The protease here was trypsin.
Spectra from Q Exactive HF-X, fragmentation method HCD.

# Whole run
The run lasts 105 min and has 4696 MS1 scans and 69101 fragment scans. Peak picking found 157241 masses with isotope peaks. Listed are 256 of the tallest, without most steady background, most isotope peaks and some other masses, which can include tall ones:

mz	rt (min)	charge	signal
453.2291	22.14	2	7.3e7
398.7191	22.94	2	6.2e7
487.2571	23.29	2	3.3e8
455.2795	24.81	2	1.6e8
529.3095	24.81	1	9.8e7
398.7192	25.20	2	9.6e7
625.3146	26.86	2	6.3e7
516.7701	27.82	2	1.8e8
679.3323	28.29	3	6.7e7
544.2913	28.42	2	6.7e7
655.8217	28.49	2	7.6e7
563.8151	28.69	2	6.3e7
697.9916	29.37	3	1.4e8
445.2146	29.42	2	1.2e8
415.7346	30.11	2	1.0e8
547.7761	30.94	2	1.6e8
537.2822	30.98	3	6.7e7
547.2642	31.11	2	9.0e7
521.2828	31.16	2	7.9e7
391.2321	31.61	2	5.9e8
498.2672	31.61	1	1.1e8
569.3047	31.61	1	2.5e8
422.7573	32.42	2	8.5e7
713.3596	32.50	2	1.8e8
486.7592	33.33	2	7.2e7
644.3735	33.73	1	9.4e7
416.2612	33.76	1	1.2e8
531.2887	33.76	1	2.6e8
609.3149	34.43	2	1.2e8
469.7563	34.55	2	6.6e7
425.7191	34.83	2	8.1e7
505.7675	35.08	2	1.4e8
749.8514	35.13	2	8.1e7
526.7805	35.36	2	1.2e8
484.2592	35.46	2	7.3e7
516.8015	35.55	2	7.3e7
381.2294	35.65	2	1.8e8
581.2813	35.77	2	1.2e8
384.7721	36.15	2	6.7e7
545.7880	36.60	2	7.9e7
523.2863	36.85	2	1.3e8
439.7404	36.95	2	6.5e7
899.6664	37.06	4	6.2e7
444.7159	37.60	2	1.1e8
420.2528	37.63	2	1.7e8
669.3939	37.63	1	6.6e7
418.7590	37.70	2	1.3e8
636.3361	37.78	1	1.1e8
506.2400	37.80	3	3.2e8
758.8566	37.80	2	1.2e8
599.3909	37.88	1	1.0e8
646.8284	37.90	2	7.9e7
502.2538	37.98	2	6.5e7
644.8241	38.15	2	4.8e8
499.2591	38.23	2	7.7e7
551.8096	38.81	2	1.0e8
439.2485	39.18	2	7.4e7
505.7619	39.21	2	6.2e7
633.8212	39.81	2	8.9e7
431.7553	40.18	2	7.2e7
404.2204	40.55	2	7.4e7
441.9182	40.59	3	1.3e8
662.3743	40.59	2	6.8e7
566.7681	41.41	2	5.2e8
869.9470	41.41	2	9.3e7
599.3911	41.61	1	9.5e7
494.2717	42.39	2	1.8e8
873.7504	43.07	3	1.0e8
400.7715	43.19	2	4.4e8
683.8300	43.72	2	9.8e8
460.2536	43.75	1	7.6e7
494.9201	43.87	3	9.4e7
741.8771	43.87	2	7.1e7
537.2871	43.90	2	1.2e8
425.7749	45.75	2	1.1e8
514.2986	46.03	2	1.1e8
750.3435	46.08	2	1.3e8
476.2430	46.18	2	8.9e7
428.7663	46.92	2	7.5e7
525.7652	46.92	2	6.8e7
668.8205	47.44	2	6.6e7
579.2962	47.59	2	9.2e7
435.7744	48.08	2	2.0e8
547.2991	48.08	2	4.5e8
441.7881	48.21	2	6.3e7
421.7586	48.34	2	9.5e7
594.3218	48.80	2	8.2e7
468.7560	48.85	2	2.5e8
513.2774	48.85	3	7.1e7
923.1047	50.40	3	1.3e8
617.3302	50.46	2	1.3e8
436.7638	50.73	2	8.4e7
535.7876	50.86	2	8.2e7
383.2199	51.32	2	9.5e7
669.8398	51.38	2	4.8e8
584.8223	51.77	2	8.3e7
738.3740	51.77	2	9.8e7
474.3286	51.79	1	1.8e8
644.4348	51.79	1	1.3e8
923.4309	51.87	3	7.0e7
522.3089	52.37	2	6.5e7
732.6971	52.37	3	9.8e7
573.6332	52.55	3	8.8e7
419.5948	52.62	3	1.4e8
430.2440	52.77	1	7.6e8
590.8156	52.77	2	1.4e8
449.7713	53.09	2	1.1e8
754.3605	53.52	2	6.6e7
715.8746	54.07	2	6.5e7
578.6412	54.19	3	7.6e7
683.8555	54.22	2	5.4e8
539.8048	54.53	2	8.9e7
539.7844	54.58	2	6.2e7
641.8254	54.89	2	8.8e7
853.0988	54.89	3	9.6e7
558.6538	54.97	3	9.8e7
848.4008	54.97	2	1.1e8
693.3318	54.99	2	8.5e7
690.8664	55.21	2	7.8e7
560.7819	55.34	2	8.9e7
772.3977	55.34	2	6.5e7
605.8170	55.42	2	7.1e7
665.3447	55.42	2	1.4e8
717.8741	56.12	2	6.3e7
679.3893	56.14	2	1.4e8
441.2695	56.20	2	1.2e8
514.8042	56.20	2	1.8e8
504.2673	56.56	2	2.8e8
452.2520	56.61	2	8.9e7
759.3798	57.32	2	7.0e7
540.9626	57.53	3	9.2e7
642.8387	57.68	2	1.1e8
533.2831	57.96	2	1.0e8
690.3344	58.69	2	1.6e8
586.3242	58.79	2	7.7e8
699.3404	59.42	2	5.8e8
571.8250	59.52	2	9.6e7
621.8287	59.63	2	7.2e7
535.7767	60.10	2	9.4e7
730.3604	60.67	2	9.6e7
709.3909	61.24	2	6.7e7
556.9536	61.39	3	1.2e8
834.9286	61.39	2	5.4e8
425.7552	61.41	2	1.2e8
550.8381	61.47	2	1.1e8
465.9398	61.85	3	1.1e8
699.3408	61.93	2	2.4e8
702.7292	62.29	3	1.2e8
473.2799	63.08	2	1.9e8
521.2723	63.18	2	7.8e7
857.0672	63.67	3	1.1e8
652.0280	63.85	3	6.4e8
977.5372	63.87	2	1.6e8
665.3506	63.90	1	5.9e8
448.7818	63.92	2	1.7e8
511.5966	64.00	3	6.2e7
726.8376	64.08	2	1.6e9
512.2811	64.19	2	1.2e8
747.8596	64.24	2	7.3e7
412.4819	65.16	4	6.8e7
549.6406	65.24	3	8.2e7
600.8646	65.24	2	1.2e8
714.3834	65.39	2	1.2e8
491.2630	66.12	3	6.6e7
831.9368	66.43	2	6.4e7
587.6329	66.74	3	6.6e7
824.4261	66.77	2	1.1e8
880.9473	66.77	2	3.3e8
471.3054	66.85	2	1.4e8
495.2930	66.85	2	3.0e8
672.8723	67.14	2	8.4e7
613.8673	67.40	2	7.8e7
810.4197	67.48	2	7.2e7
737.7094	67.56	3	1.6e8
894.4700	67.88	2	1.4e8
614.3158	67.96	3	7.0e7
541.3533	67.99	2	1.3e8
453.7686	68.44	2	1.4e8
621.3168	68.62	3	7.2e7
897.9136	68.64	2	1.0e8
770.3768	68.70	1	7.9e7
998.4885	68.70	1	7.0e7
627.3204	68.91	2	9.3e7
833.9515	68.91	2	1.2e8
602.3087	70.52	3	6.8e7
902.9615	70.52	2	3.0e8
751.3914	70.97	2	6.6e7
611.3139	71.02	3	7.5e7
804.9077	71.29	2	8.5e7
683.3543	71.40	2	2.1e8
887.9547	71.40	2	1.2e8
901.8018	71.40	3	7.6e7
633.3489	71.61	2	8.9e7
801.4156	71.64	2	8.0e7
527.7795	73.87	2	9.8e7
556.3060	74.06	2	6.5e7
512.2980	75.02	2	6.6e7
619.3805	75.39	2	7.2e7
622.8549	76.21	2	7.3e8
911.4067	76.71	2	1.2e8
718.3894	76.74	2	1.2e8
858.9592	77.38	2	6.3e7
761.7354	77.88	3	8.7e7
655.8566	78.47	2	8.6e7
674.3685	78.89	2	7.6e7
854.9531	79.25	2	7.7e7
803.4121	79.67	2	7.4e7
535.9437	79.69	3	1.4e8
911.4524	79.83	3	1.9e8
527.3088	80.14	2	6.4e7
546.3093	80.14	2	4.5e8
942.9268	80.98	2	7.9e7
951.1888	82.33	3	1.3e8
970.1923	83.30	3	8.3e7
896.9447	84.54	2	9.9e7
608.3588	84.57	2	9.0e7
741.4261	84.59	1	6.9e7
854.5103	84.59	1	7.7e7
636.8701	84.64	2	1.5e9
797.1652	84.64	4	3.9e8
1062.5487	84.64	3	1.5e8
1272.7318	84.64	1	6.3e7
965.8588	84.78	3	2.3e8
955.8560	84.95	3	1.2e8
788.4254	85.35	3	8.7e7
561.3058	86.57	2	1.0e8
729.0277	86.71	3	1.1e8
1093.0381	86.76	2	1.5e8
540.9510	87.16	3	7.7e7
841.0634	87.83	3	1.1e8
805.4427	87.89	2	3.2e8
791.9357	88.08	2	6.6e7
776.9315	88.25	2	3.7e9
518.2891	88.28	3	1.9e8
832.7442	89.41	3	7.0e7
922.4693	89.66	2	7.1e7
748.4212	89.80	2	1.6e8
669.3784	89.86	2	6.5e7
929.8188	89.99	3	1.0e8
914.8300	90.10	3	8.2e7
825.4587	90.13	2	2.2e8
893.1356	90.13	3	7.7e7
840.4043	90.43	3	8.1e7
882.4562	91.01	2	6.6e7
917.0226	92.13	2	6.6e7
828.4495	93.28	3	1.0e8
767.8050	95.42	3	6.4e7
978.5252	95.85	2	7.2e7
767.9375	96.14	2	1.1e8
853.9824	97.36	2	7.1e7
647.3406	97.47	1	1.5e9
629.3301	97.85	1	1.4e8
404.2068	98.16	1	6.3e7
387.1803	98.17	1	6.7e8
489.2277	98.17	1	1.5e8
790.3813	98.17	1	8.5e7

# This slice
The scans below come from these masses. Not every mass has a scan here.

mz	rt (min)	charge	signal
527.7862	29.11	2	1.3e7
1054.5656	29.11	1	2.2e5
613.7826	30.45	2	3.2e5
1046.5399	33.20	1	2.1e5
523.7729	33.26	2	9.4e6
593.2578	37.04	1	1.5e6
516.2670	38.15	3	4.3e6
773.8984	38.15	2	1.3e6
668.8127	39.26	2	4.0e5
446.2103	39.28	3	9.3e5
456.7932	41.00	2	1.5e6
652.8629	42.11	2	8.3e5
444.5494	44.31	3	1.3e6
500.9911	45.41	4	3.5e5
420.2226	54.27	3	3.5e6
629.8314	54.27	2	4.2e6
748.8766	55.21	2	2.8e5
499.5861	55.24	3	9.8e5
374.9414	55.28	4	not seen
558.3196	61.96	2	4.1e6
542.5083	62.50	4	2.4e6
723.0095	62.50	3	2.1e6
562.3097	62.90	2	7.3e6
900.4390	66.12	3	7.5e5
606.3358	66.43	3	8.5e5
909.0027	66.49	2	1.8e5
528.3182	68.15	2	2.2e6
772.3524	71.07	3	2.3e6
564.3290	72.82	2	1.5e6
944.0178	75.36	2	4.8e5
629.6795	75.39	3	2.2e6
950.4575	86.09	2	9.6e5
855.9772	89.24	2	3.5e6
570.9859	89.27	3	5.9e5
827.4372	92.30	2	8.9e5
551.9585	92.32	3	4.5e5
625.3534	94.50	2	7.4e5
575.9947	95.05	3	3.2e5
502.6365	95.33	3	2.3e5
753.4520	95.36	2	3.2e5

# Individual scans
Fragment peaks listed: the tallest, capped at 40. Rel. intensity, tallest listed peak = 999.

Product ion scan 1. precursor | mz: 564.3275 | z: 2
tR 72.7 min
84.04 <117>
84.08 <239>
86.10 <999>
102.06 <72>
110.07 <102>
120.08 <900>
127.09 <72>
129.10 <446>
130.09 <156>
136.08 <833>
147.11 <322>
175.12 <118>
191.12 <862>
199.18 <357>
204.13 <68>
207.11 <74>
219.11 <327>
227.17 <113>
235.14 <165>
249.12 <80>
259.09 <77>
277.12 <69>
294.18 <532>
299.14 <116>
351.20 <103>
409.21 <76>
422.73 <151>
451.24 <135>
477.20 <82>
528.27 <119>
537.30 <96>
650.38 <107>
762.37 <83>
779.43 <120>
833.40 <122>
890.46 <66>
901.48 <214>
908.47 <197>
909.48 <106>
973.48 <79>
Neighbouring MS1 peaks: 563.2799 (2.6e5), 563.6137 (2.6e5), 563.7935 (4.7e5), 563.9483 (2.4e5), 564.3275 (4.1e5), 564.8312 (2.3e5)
Sequence: LLGPC[+57.0215]VDILK
Estimated probability: 90%
Alternative assignments: none
Assignments: immonium K-NH3 84.08, immonium L/I 86.10, y1-H2O 129.10, y1-NH3 130.09, y1 147.11, a2 199.18, b2 227.17, y7²⁺ 422.73, y8²⁺ 451.24, y8 901.48

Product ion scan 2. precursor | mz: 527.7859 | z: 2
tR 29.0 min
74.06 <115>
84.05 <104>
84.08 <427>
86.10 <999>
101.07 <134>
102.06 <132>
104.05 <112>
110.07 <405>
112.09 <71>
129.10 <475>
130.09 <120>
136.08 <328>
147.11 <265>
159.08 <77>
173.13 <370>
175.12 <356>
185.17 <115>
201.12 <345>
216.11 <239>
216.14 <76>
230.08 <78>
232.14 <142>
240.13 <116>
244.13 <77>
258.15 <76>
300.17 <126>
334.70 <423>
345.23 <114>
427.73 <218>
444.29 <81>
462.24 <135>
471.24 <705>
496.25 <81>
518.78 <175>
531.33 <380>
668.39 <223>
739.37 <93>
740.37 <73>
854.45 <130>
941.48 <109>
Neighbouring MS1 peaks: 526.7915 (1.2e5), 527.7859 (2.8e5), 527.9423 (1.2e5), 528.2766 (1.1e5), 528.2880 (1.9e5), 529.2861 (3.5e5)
Sequence: LSGEHSVIGR
Estimated probability: 99%
Alternative assignments: none
Assignments: immonium E-H2O 84.05, immonium L/I 86.10, immonium E 102.06, immonium H 110.07, immonium R-NH3 112.09, a2 173.13, y1 175.12, b2 201.12, y2 232.14, b3-H2O 240.13, b3 258.15, y6²⁺ 334.70, y3 345.23, y8²⁺ 427.73, y4 444.29, y9-H2O²⁺ 462.24, y9²⁺ 471.24, precursor-H2O²⁺ 518.78, y5 531.33, y6 668.39, y8 854.45, y9 941.48

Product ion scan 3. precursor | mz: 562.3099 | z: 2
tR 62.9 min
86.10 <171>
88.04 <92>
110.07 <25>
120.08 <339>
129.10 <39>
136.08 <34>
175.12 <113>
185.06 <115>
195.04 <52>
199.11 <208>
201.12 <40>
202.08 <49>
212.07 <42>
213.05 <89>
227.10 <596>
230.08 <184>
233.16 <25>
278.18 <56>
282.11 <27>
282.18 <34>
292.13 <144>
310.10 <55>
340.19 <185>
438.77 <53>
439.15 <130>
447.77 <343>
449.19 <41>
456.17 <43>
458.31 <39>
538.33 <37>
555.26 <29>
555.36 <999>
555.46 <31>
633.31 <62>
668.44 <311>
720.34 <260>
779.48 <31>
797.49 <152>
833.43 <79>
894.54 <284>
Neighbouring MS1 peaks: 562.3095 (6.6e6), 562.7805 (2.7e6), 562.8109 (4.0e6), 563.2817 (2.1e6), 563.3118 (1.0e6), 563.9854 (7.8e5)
Sequence: DNPELPALVR
Estimated probability: 99%
Alternative assignments: none
Assignments: immonium L/I 86.10, a1 88.04, y1 175.12, internal-PE-CO 199.11, a2 202.08, b2-H2O 212.07, b2-NH3 213.05, internal-PE 227.10, b2 230.08, y5²⁺ 278.18, internal-LPA 282.18, b3-NH3 310.10, internal-PEL 340.19, y8-H2O²⁺ 438.77, b4-NH3 439.15, y8²⁺ 447.77, b4 456.17, y4 458.31, y5-NH3 538.33, y5 555.36, y6 668.44, y7-H2O 779.48, y7 797.49, y8 894.54

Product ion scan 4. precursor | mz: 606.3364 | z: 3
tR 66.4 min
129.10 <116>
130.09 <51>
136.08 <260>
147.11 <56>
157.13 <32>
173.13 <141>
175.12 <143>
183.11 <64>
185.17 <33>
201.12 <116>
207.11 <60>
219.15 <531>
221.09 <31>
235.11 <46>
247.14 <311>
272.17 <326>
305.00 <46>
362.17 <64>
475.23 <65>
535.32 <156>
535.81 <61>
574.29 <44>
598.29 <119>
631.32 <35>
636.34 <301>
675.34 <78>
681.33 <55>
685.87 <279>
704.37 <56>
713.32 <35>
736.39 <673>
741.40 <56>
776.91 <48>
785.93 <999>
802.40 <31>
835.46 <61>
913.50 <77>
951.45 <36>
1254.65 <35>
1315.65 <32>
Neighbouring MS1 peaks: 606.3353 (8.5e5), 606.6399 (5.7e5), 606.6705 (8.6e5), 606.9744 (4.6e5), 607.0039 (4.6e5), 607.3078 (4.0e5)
Sequence: FVVTVSDRPGGIAELTR
Estimated probability: 99%
Alternative assignments: none
Assignments: internal-VT-CO 173.13, y1 175.12, internal-VT-H2O 183.11, internal-VT 201.12, a2 219.15, b2 247.14, y12²⁺ 636.34, y13²⁺ 685.87, y14²⁺ 736.39, y15²⁺ 785.93, y16²⁺ 835.46, y12-NH3 1254.65

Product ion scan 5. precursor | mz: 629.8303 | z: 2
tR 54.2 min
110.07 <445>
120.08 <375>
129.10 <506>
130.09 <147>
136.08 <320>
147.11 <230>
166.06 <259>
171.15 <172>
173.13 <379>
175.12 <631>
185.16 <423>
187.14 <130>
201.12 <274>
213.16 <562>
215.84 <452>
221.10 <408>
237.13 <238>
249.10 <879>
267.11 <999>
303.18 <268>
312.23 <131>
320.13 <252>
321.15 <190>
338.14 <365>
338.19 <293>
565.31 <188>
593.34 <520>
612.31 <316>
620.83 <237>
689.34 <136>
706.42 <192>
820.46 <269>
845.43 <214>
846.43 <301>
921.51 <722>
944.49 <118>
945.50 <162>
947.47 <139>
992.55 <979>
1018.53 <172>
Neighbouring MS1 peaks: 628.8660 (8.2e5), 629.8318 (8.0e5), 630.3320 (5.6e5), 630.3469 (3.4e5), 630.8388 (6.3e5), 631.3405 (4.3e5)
Sequence: EHATNIGTLFR
Estimated probability: 99%
Alternative assignments: none
Assignments: immonium H 110.07, immonium F 120.08, y1 175.12, b2-H2O 249.10, b2 267.11, b3-H2O 320.13, b3 338.14, y10²⁺ 565.31, y5 593.34, y6 706.42, y7 820.46, y8 921.51, y9 992.55

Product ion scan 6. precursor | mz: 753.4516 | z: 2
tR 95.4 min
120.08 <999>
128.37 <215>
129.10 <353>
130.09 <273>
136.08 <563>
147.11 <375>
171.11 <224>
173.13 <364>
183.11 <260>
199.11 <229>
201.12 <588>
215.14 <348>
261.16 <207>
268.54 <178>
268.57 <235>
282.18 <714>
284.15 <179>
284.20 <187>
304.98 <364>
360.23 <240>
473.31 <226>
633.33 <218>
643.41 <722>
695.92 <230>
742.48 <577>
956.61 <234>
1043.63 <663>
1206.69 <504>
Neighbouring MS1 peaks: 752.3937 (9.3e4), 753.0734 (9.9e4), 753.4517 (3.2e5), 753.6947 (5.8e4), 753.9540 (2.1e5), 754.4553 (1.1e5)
Sequence: ISVYSTLVGLLNVK
Estimated probability: 99%
Alternative assignments: none
Assignments: y1-H2O 129.10, y1-NH3 130.09, immonium Y 136.08, y1 147.11, internal-GL 171.11, a2 173.13, b2-H2O 183.11, b2 201.12, internal-TL 215.14, b3-H2O 282.18, internal-GLL 284.20, y3 360.23, y4 473.31, b6-H2O 633.33, y6 643.41, y7 742.48, y9 956.61, y10 1043.63, y11 1206.69

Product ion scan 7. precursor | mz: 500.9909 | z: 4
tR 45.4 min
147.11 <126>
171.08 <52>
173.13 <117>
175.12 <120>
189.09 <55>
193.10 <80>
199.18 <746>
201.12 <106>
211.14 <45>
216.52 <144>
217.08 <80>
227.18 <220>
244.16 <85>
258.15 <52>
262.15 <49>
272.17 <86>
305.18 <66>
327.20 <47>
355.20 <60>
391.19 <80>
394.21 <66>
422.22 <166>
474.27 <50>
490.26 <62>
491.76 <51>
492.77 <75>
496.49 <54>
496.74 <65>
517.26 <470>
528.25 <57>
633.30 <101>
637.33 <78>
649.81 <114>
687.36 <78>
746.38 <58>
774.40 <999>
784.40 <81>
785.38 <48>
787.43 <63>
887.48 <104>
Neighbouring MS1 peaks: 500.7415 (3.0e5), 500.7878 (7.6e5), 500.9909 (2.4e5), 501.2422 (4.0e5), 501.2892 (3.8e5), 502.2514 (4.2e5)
Sequence: ENGLHILDHDSEIHESR
Estimated probability: 90%
Alternative assignments: none
Assignments: y1 175.12, y2 262.15, y3 391.19, precursor-H2O⁴⁺ 496.49, precursor-NH3⁴⁺ 496.74, y4 528.25, y13-H2O²⁺ 785.38

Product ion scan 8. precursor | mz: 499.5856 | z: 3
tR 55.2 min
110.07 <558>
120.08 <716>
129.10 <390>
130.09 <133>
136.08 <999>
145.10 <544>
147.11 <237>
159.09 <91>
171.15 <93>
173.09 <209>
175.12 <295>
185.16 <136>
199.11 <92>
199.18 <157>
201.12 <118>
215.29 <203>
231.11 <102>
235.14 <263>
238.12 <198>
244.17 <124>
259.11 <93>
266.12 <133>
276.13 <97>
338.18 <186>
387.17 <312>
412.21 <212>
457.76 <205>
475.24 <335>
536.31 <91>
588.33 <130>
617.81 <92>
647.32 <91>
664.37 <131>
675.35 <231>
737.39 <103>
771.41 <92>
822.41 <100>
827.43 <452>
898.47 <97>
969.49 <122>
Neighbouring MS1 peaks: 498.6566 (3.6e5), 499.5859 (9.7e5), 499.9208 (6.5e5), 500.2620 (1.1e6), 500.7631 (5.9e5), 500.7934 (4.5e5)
Sequence: YVHQFFSIHYR
Estimated probability: 99%
Alternative assignments: none
Assignments: immonium H 110.07, immonium F 120.08, immonium Y 136.08, y1 175.12, internal-SI 201.12, a2 235.14, y3²⁺ 238.12, internal-HQ 266.12, internal-QF 276.13, y2 338.18, y9³⁺ 412.21, y3 475.24, y4 588.33, y9²⁺ 617.81, y5 675.35, y6 822.41, y7 969.49

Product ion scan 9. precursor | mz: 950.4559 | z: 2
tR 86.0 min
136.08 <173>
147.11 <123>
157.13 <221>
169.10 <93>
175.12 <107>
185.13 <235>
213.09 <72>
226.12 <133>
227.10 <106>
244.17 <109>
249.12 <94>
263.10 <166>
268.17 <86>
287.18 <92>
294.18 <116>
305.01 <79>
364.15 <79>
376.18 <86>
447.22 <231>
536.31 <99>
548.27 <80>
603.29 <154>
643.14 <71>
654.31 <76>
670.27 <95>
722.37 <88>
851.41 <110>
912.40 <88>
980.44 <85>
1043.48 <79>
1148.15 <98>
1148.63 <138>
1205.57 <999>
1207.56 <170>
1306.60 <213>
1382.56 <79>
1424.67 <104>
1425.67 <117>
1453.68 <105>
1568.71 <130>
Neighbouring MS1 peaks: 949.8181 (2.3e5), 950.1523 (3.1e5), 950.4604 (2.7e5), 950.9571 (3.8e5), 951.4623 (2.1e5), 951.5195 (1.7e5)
Sequence: ALFDFTPQEEGELEFK
Estimated probability: 99%
Alternative assignments: none
Assignments: y1 147.11, a2 157.13, b2 185.13, internal-PQ 226.12, internal-FT 249.12, internal-FD 263.10, y2 294.18, internal-DFT 364.15, internal-LFD 376.18, b4 447.22, y4 536.31, y10²⁺ 603.29, internal-PQEEGE 670.27, y6 722.37, y7 851.41, y8 980.44, y10 1205.57, y11 1306.60, y12 1453.68, y13 1568.71

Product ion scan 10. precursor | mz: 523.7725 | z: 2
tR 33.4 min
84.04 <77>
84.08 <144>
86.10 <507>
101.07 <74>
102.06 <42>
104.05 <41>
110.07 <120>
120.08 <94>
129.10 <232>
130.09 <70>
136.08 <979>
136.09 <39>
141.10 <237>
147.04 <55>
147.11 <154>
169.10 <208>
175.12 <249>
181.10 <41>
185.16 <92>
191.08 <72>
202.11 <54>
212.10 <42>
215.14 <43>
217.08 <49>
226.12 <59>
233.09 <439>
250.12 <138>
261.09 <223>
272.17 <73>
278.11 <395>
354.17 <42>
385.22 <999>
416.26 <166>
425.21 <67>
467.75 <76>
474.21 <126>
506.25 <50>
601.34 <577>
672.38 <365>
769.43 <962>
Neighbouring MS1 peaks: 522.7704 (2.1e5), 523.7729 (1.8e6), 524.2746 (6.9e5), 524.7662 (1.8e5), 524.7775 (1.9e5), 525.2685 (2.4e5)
Sequence: YNPAGQGALR
Estimated probability: 99%
Alternative assignments: none
Assignments: immonium Q-NH3 84.04, immonium L/I 86.10, immonium Q 101.07, immonium Y 136.08, internal-PA-CO 141.10, internal-PA 169.10, y1 175.12, internal-NP 212.10, internal-PAG 226.12, a2 250.12, b2-NH3 261.09, b2 278.11, internal-PAGQ 354.17, y8²⁺ 385.22, y4 416.26, y6 601.34, y7 672.38, y8 769.43

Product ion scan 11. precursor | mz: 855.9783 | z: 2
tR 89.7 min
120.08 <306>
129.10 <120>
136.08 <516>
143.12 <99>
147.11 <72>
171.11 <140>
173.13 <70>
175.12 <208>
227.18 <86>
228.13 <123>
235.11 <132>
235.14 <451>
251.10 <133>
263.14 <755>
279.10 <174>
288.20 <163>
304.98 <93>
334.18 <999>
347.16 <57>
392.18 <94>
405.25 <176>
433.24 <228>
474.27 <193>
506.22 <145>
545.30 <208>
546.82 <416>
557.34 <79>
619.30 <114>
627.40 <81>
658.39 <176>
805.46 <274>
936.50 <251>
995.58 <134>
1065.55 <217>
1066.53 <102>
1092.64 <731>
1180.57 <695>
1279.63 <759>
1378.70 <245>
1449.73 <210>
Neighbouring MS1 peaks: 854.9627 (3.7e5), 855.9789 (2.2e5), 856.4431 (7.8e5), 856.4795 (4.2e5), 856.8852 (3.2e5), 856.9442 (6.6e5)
Sequence: DYLNLPPEIVPATLR
Estimated probability: 99%
Alternative assignments: none
Assignments: immonium Y 136.08, y1 175.12, a2 251.10, b2 279.10, y2 288.20, b3 392.18, b4 506.22, y10²⁺ 546.82, y5 557.34, b5 619.30, y9 995.58, y10 1092.64
Probably co-isolated: VYAVVDEMFLAGEIR/2 at m/z 856.44, with b2 263.14, b3 334.18, b4 433.24, y4 474.27, y5 545.30, y7 805.46, y8 936.50, y10 1180.57, y11 1279.63, y12 1378.70

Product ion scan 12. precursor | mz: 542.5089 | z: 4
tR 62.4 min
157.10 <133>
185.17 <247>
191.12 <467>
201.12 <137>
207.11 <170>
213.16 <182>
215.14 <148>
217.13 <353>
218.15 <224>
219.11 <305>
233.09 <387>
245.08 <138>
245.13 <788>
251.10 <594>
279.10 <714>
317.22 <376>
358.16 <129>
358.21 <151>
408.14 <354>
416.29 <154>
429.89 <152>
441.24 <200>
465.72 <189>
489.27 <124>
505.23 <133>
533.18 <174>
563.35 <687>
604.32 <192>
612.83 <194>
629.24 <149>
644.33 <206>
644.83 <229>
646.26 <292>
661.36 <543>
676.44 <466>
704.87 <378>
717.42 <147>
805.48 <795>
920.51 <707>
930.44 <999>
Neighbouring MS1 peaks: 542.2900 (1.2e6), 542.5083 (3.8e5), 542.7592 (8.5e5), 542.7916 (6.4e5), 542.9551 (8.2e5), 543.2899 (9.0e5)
Sequence: TSDDNLYAPFIPHEEGPHK
Estimated probability: 90%
Alternative assignments: none
Assignments: y3²⁺ 191.12, internal-PFI 358.21, y11³⁺ 429.89, y8²⁺ 465.72, b5 533.18, b6-NH3 629.24, y11²⁺ 644.33, y11²⁺ isotope 644.83, b6 646.26, y8 930.44

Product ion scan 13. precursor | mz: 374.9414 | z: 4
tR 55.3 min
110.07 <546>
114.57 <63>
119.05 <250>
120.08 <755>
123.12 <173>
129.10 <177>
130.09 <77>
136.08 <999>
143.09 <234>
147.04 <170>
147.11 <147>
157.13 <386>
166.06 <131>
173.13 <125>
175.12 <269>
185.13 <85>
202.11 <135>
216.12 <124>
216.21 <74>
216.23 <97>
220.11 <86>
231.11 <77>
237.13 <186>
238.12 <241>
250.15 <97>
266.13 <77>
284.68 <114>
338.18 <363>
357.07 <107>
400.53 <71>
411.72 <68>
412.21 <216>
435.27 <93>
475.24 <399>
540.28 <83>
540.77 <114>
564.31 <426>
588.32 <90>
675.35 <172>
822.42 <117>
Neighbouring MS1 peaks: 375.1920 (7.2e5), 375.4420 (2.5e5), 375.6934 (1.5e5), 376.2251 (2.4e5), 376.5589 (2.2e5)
Same neutral mass as scan 8, at another charge and at about the same time. Recurring here: scan 8's y1, y2, y3, y3²⁺, y4, y5, y6 and y9³⁺.
Sequence: YVHQFFSIHYR
Estimated probability: 99%
Alternative assignments: none
Assignments: immonium H 110.07, immonium F 120.08, immonium Y 136.08, y1 175.12, internal-VH 237.13, y3²⁺ 238.12, internal-HQ 266.13, y2 338.18, y6²⁺ 411.72, y9³⁺ 412.21, y3 475.24, y8-H2O²⁺ 540.28, y8-NH3²⁺ 540.77, y4 588.32, y5 675.35, y6 822.42

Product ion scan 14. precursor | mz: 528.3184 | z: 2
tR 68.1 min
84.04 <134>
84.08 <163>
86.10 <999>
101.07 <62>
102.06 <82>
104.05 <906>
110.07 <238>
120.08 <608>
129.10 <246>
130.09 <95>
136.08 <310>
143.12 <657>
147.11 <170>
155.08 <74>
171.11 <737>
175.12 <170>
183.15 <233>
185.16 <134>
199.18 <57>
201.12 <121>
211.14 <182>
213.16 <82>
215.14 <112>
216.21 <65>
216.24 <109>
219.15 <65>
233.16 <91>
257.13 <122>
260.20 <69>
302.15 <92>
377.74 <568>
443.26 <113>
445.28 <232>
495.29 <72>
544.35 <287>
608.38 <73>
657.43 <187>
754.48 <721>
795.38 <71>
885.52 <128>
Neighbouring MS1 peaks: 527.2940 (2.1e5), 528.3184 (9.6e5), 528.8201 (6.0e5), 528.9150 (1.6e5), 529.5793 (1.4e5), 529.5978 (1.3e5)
Sequence: AVMPLVGQLK
Estimated probability: 99%
Alternative assignments: none
Assignments: immonium Q-NH3 84.04, immonium K-NH3 84.08, immonium L/I 86.10, immonium Q 101.07, immonium M 104.05, y1-H2O 129.10, y1-NH3 130.09, a2 143.12, y1 147.11, b2 171.11, internal-PL-CO 183.15, internal-LV-CO 185.16, internal-PL 211.14, internal-LV 213.16, y2 260.20, b3 302.15, y7²⁺ 377.74, y8²⁺ 443.26, y4 445.28, internal-PLVGQ 495.29, y5 544.35, internal-PLVGQL 608.38, y6 657.43, y7 754.48, y8 885.52

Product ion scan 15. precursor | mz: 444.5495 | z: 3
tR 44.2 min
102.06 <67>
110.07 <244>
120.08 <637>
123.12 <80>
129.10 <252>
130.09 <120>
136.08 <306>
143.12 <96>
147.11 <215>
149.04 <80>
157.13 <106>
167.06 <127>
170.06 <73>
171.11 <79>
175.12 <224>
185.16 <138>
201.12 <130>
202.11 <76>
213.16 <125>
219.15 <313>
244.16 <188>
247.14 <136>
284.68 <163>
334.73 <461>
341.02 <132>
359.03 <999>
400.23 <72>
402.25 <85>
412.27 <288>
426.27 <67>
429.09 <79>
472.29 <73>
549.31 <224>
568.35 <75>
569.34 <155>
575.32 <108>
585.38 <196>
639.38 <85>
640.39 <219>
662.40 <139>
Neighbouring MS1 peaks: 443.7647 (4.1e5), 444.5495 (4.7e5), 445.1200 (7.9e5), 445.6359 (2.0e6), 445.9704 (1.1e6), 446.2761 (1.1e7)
Sequence: NSDESHIFQVR
Estimated probability: 99%
Alternative assignments: none
Assignments: immonium E 102.06, immonium H 110.07, immonium F 120.08, y1 175.12, y6²⁺ 400.23, y3 402.25, y4 549.31, y5 662.40

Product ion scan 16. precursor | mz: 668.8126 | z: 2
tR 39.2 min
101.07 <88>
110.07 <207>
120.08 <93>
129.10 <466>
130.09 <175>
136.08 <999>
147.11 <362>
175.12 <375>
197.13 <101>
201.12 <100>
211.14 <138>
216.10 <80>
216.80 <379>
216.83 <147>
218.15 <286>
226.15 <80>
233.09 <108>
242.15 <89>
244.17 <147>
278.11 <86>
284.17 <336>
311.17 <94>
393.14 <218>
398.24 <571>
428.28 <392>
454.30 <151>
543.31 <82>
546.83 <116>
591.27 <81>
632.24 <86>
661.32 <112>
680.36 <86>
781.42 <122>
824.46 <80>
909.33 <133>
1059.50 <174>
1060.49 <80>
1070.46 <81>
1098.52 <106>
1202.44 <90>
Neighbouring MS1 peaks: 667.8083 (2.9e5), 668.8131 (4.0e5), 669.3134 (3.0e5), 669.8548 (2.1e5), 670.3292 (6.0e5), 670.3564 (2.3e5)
Sequence: YNDYTHDPLAK
Estimated probability: 99%
Alternative assignments: none
Assignments: immonium H 110.07, y1-H2O 129.10, y1-NH3 130.09, immonium Y 136.08, y1 147.11, y2-NH3 201.12, internal-PL 211.14, y2 218.15, b2 278.11, b3 393.14, y4 428.28, y5 543.31, y7 781.42, b7 909.33, y9 1059.50

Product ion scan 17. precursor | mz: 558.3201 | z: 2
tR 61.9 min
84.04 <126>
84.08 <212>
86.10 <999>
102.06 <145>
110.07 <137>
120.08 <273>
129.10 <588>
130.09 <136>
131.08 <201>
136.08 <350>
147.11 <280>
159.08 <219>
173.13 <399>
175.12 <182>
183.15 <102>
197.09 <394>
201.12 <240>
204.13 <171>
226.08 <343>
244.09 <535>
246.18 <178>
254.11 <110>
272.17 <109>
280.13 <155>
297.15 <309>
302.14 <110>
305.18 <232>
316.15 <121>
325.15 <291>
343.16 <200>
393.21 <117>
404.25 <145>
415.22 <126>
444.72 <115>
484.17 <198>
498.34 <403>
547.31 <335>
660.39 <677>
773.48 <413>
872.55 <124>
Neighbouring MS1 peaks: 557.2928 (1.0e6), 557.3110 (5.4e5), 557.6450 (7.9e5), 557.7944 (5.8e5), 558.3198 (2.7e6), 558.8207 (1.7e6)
Sequence: ENVILSDVVK
Estimated probability: 99%
Alternative assignments: none
Assignments: immonium E-H2O 84.04, immonium K-NH3 84.08, immonium L/I 86.10, a1 102.06, y1-H2O 129.10, y1-NH3 130.09, y1 147.11, internal-LS-CO 173.13, internal-LS 201.12, b2-H2O 226.08, b2 244.09, y2 246.18, internal-SDV 302.14, internal-LSD 316.15, b3-H2O 325.15, b3 343.16, internal-LSDV 415.22, y5 547.31, y6 660.39, y7 773.48, y8 872.55

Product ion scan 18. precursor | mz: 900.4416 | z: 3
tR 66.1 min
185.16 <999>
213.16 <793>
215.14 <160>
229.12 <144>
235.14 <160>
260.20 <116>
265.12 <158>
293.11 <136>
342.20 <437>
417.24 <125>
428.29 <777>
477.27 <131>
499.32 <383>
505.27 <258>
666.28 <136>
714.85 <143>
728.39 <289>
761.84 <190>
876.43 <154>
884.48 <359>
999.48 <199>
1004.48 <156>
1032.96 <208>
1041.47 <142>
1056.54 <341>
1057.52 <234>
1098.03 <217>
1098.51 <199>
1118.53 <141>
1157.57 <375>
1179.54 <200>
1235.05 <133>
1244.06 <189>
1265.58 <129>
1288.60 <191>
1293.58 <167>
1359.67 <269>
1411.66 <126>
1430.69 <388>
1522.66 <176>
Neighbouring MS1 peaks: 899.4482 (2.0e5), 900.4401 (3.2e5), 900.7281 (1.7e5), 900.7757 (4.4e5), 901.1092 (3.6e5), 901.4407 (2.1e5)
Sequence: IVEYLQDDGHVAAMTGDGVNDAPALK
Estimated probability: 99%
Alternative assignments: none
Assignments: a2 185.16, b2 213.16, internal-VE 229.12, y2 260.20, internal-EY-CO 265.12, internal-EY 293.11, b3 342.20, y4 428.29, a4 477.27, y5 499.32, b4 505.27, y7 728.39, y9 884.48, y21-NH3²⁺ 1032.96, y21²⁺ 1041.47, y11 1056.54, y22²⁺ 1098.03, y12 1157.57, y23²⁺ 1179.54, y24-H2O²⁺ 1235.05, y24²⁺ 1244.06, y13 1288.60, y14 1359.67, b13 1411.66, y15 1430.69

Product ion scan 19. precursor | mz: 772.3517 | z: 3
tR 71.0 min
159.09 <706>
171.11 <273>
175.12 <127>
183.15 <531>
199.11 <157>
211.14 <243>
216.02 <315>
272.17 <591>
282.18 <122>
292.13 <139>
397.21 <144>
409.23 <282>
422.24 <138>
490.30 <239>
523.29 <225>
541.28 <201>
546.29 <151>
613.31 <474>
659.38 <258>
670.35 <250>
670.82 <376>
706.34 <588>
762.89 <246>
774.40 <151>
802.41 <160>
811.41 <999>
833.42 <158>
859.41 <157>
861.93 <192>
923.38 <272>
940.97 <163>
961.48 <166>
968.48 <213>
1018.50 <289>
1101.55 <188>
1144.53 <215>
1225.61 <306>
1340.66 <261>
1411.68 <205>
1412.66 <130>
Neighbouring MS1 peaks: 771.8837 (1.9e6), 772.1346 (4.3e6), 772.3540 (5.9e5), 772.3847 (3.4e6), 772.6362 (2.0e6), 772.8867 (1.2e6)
Sequence: VAFAHAFDIEYQDQDFNER
Estimated probability: 90%
Alternative assignments: none
Assignments: b2 171.11, y1 175.12, b8 859.41, y7 923.38, b10 1101.55

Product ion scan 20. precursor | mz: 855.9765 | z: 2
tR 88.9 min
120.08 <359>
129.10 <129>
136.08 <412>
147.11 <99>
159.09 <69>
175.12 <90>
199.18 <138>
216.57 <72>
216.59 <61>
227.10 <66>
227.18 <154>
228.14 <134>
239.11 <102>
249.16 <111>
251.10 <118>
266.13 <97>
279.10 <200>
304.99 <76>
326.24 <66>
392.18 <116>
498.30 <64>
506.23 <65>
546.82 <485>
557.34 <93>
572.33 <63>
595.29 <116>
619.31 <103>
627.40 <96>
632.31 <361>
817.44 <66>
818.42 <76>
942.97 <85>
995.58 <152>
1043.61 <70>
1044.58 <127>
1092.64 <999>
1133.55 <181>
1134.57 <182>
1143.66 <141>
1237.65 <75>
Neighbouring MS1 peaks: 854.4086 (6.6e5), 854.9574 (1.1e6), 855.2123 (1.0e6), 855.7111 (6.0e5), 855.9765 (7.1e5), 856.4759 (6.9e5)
The same precursor as scan 11. The peaks in common include that scan's b3, b4, b5, y1, y5, y9, y10 and y10²⁺.
Sequence: DYLNLPPEIVPATLR
Estimated probability: 99%
Alternative assignments: none
Assignments: immonium Y 136.08, y1 175.12, internal-PE 227.10, internal-LN 228.14, a2 251.10, b2 279.10, b3 392.18, y9²⁺ 498.30, b4 506.23, y10²⁺ 546.82, y5 557.34, b5 619.31, y9 995.58, y10 1092.64

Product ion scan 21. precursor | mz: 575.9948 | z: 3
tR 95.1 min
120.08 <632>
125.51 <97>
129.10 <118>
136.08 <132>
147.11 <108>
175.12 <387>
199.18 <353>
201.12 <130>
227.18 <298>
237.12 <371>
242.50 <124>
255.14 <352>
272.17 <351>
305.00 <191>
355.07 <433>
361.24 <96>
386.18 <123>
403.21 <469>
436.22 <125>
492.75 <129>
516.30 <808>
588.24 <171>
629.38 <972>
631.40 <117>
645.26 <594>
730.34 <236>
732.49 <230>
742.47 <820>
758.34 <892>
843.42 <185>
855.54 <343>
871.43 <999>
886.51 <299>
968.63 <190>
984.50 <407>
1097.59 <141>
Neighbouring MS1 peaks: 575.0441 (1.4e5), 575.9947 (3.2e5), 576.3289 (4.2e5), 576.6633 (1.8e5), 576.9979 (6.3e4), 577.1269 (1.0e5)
Sequence: RGGDSDGILLLLLMPR
Estimated probability: 99%
Alternative assignments: none
Assignments: y1 175.12, internal-IL-CO 199.18, internal-IL 227.18, y2-NH3 255.14, y2 272.17, y3 403.21, b9²⁺ 436.22, y4 516.30, b6 588.24, y5 629.38, b7 645.26, a8 730.34, y6 742.47, b8 758.34, y7 855.54, b9 871.43, y8 968.63, b10 984.50, b11 1097.59

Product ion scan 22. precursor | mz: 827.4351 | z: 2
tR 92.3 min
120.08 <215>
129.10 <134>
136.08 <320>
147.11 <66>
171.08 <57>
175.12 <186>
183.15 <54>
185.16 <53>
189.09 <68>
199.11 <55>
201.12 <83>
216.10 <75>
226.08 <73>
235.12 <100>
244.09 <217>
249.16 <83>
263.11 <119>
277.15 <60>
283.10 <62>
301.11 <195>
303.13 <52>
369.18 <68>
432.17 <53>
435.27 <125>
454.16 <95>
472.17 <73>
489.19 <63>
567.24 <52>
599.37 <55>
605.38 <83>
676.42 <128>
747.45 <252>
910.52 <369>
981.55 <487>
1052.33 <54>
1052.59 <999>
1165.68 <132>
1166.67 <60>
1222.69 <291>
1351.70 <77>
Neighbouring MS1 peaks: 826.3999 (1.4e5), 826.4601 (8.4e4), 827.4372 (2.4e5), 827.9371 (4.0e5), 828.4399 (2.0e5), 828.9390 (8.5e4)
Sequence: STNEGIAAYAAAVLFR
Estimated probability: 99%
Alternative assignments: none
Assignments: immonium F 120.08, immonium Y 136.08, b2-H2O 171.08, y1 175.12, b2 189.09, internal-TN 216.10, internal-NE-H2O 226.08, internal-NE 244.09, internal-NEG-H2O 283.10, internal-NEG 301.11, b3 303.13, b4 432.17, y3 435.27, b5-NH3 472.17, b5 489.19, y5 605.38, y6 676.42, y7 747.45, y8 910.52, y9 981.55, y10 1052.59, y11 1165.68, y12 1222.69

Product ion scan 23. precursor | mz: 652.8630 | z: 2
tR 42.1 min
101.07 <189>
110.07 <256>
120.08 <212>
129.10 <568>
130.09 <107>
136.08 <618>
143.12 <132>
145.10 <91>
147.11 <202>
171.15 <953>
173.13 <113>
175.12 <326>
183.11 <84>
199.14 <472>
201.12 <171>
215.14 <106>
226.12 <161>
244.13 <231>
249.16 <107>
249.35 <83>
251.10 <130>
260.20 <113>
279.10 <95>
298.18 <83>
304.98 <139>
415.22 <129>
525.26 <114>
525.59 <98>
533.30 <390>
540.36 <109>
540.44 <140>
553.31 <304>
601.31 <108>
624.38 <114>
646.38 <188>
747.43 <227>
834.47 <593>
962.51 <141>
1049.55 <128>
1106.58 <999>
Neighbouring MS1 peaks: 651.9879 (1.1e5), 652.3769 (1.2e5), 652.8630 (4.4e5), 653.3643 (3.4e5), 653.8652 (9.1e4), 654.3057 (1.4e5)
Sequence: VVGSQSTIGSTIR
Estimated probability: 99%
Alternative assignments: none
Assignments: immonium Q 101.07, a2 171.15, y1 175.12, b2 199.14, internal-TI 215.14, internal-VGS-H2O 226.12, internal-VGS 244.13, y5 533.30, y6 646.38, y7 747.43, y8 834.47, y9 962.51, y10 1049.55, y11 1106.58

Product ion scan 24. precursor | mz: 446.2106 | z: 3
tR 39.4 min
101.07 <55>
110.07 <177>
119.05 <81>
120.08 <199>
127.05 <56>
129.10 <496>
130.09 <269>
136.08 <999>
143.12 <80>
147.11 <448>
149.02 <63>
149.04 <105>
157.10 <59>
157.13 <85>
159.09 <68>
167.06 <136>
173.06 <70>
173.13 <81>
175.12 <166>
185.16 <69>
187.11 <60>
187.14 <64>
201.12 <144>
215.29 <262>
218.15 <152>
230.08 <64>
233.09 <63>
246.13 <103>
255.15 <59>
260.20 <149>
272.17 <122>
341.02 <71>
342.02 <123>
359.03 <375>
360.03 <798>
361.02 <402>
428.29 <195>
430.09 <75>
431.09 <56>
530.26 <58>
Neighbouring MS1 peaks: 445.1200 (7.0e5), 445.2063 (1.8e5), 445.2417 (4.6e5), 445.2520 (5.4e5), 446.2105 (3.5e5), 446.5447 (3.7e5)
Same neutral mass as scan 16, at another charge and at about the same time. The peaks in common include that scan's y1, y2 and y4.
Sequence: YNDYTHDPLAK
Estimated probability: 90%
Alternative assignments: none
Assignments: immonium H 110.07, y1-H2O 129.10, y1-NH3 130.09, immonium Y 136.08, y1 147.11, y2-NH3 201.12, y2 218.15, y4 428.29, y9²⁺ 530.26

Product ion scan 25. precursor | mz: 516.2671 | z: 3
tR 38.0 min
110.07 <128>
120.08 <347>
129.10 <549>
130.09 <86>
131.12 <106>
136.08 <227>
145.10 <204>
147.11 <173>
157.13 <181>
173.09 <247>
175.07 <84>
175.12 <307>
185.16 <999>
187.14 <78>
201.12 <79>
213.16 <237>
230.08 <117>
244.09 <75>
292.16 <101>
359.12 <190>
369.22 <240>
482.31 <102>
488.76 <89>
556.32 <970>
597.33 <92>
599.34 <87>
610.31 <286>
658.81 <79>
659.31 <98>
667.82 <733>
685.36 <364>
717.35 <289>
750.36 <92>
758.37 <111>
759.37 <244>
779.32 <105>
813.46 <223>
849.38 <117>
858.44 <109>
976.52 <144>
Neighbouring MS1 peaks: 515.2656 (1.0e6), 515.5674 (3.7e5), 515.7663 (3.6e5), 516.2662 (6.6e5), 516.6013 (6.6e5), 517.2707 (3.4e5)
Sequence: IVDGGEYKEPGGGIR
Estimated probability: 99%
Alternative assignments: none
Assignments: immonium Y 136.08, y1 175.12, a2 185.16, b2 213.16, internal-DGG 230.08, internal-GGE 244.09, internal-YK 292.16, internal-DGGE 359.12, y9²⁺ 488.76, y6 556.32, y12²⁺ 610.31, y13-H2O²⁺ 658.81, y13-NH3²⁺ 659.31, y13²⁺ 667.82, y7 685.36, y14²⁺ 717.35, y8 813.46, y9 976.52

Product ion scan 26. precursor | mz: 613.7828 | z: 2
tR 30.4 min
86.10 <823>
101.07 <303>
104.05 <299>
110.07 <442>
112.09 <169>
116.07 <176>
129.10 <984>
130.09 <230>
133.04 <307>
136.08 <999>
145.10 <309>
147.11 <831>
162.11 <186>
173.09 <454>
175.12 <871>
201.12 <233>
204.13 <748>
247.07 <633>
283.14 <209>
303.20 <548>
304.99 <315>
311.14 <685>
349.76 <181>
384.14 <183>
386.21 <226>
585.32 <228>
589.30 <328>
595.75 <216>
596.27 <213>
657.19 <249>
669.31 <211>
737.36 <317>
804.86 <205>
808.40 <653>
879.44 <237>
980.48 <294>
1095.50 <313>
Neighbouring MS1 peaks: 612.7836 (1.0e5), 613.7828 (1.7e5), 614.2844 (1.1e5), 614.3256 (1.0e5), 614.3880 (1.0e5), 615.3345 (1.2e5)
Sequence: MDTAASSSSLEK
Estimated probability: 99%
Alternative assignments: none
Assignments: immonium L/I 86.10, immonium M 104.05, y1-H2O 129.10, y1-NH3 130.09, y1 147.11, b2 247.07, y7 737.36, y8 808.40, y9 879.44, y10 980.48, y11 1095.50

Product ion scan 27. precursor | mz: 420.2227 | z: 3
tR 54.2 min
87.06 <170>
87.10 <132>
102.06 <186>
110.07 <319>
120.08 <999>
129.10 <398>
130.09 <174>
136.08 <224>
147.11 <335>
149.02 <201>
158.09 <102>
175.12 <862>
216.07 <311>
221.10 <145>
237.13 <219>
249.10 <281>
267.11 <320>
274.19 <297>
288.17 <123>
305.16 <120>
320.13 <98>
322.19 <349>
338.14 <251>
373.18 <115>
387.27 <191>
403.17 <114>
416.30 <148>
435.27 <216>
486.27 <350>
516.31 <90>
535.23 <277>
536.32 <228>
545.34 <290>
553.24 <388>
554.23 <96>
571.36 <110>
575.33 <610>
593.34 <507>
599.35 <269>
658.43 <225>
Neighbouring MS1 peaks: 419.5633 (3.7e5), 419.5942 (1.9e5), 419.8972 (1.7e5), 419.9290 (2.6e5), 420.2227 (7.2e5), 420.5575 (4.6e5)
Same neutral mass as scan 5, in a different charge state and at about the same time. Recurring here: scan 5's b2, b3, y1 and y5.
Sequence: EHATNIGTLFR
Estimated probability: 99%
Alternative assignments: none
Assignments: immonium N 87.06, a1 102.06, immonium H 110.07, immonium F 120.08, y1-NH3 158.09, y1 175.12, b2-H2O 249.10, b2 267.11, y5-H2O²⁺ 288.17, y2-NH3 305.16, b3-H2O 320.13, y2 322.19, b3 338.14, y3 435.27, b5-H2O 535.23, y4 536.32, b5 553.24, y5-H2O 575.33, y5 593.34

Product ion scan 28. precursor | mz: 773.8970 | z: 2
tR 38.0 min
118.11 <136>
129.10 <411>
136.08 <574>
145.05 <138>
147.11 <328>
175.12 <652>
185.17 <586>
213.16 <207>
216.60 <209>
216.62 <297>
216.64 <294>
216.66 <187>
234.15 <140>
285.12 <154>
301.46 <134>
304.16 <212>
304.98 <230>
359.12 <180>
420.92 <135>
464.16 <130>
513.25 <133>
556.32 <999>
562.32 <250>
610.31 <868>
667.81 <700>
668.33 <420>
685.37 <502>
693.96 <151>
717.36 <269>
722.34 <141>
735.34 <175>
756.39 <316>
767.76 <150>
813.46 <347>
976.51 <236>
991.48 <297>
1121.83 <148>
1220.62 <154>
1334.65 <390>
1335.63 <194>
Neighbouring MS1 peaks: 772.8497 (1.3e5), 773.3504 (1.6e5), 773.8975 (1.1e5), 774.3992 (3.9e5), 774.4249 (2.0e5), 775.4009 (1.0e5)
Same neutral mass as scan 25, in a different charge state and at about the same time. The peaks in common include scan 25's y1, y6, y7, y8, y9, y12²⁺, y13²⁺ and y14²⁺.
Sequence: IVDGGEYKEPGGGIR
Estimated probability: 99%
Alternative assignments: none
Assignments: immonium Y 136.08, y1 175.12, a2 185.17, b2 213.16, internal-DGGE 359.12, y6 556.32, y12²⁺ 610.31, y13²⁺ 667.81, y7-NH3 668.33, y7 685.37, y14²⁺ 717.36, y8 813.46, y9 976.51, b9 991.48, y13 1334.65

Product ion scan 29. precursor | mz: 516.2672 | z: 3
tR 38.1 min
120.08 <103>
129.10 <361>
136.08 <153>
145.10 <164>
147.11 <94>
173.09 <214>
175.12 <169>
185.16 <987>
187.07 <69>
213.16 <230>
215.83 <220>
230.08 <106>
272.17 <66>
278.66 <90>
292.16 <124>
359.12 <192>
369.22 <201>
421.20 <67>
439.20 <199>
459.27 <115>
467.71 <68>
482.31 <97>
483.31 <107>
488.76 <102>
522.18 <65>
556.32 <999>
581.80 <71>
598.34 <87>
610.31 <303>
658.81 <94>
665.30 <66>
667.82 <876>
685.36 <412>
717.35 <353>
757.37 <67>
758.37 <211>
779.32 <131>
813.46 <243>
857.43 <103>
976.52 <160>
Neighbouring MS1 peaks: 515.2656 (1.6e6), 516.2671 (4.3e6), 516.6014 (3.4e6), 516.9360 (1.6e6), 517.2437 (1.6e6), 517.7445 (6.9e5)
The same precursor as scan 25 and at about the same time. Shared peaks include scan 25's y6, y7, y8, y9, y9²⁺, y12²⁺, y13²⁺ and y14²⁺.
Sequence: IVDGGEYKEPGGGIR
Estimated probability: 99%
Alternative assignments: none
Assignments: immonium Y 136.08, y1 175.12, a2 185.16, internal-GE 187.07, b2 213.16, internal-DGG 230.08, y6²⁺ 278.66, internal-YK 292.16, internal-DGGE 359.12, internal-EYK 421.20, y5 459.27, y9²⁺ 488.76, y6 556.32, y11²⁺ 581.80, y12²⁺ 610.31, y13-H2O²⁺ 658.81, y13²⁺ 667.82, y7 685.36, y14²⁺ 717.35, y8 813.46, y9 976.52

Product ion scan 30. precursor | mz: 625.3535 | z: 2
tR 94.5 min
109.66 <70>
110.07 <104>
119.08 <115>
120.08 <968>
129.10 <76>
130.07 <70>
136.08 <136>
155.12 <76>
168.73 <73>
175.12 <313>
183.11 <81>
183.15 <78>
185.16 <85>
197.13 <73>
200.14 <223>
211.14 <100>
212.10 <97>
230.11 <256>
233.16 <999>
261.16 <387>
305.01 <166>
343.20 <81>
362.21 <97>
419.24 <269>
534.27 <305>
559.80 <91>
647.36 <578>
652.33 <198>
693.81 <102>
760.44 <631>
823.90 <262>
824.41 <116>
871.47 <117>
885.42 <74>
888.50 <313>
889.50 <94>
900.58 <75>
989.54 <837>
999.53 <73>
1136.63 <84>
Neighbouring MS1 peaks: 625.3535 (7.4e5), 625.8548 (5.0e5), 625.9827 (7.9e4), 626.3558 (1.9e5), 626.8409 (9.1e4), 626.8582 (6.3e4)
Sequence: LFTQLLDMLR
Estimated probability: 99%
Alternative assignments: none
Assignments: immonium F 120.08, y1 175.12, internal-TQ-H2O 212.10, internal-TQ 230.11, a2 233.16, b2 261.16, internal-TQL 343.20, b3 362.21, y3 419.24, y4 534.27, y9-H2O²⁺ 559.80, y5 647.36, y6 760.44, y7-NH3 871.47, y7 888.50, y8 989.54

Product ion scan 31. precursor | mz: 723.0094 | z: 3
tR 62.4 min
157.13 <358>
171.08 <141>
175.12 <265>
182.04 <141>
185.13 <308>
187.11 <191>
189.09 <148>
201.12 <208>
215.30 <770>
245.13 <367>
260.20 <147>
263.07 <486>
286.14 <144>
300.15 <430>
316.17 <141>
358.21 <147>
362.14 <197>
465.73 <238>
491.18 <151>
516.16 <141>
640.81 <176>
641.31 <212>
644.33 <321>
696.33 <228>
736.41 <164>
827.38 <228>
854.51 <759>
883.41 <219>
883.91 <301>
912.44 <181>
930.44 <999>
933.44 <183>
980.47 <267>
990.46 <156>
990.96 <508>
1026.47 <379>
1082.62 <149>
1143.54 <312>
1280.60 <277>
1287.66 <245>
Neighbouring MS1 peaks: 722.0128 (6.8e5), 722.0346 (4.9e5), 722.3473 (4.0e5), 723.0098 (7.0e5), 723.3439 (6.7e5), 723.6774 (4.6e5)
The same neutral mass as scan 12, in a different charge state and at about the same time. The peaks in common include that scan's y8, y8²⁺ and y11²⁺.
Sequence: TSDDNLYAPFIPHEEGPHK
Estimated probability: 60%
Alternative assignments: anything else (confidence 40%)
Assignments: b2-H2O 171.08, b2 189.09, internal-APF 316.17, internal-PFI 358.21, y8²⁺ 465.73, b5-NH3 516.16, y11²⁺ 644.33, y6 696.33, y8-H2O 912.44, y8 930.44, y11 1287.66

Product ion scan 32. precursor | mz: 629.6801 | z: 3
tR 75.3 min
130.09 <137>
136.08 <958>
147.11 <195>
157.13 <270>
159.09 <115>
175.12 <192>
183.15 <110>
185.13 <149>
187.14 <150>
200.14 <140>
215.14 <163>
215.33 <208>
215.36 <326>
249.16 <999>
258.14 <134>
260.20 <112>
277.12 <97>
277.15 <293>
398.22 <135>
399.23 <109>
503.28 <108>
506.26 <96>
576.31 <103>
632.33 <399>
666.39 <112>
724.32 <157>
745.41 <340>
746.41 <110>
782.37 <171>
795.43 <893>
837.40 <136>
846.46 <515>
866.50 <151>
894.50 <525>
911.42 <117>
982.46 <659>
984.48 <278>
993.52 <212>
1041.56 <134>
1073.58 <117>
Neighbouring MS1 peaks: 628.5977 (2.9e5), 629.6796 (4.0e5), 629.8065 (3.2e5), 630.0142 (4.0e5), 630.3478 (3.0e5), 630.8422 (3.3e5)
Sequence: IERPIGEVFTLEDIQK
Estimated probability: 99%
Alternative assignments: none
Assignments: y1-NH3 130.09, y1 147.11, a2 215.14, y2-NH3 258.14, b7²⁺ 398.22, b3 399.23, y4 503.28, y5 632.33, b6 666.39, y6 745.41, b7 795.43, y7 846.46, b8 894.50, y8 993.52, b9 1041.56

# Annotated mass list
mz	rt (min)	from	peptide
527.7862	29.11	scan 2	LSGEHSVIGR
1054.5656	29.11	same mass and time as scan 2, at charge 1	LSGEHSVIGR
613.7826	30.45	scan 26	MDTAASSSSLEK
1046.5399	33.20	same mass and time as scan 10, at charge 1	YNPAGQGALR
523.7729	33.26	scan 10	YNPAGQGALR
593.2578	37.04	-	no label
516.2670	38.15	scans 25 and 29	IVDGGEYKEPGGGIR
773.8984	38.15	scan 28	IVDGGEYKEPGGGIR
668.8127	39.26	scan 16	YNDYTHDPLAK
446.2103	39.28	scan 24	YNDYTHDPLAK
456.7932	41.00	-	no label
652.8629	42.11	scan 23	VVGSQSTIGSTIR
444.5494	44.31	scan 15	NSDESHIFQVR
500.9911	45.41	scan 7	ENGLHILDHDSEIHESR
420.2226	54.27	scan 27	EHATNIGTLFR
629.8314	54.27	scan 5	EHATNIGTLFR
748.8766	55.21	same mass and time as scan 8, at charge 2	YVHQFFSIHYR
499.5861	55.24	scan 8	YVHQFFSIHYR
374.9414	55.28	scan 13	YVHQFFSIHYR
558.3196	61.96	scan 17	ENVILSDVVK
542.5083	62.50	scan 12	TSDDNLYAPFIPHEEGPHK
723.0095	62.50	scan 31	TSDDNLYAPFIPHEEGPHK (uncertain)
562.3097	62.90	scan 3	DNPELPALVR
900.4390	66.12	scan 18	IVEYLQDDGHVAAMTGDGVNDAPALK
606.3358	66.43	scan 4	FVVTVSDRPGGIAELTR
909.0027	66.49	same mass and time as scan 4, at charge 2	FVVTVSDRPGGIAELTR
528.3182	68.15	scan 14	AVMPLVGQLK
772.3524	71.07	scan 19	VAFAHAFDIEYQDQDFNER
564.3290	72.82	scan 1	LLGPC[+57.0215]VDILK
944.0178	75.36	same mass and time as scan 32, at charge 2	IERPIGEVFTLEDIQK
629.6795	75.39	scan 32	IERPIGEVFTLEDIQK
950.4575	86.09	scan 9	ALFDFTPQEEGELEFK
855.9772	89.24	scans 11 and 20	DYLNLPPEIVPATLR
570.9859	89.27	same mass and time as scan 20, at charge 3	DYLNLPPEIVPATLR
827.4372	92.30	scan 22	STNEGIAAYAAAVLFR
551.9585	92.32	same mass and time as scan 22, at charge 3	STNEGIAAYAAAVLFR
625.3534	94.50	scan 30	LFTQLLDMLR
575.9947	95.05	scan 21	RGGDSDGILLLLLMPR
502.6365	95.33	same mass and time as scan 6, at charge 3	ISVYSTLVGLLNVK
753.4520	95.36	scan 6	ISVYSTLVGLLNVK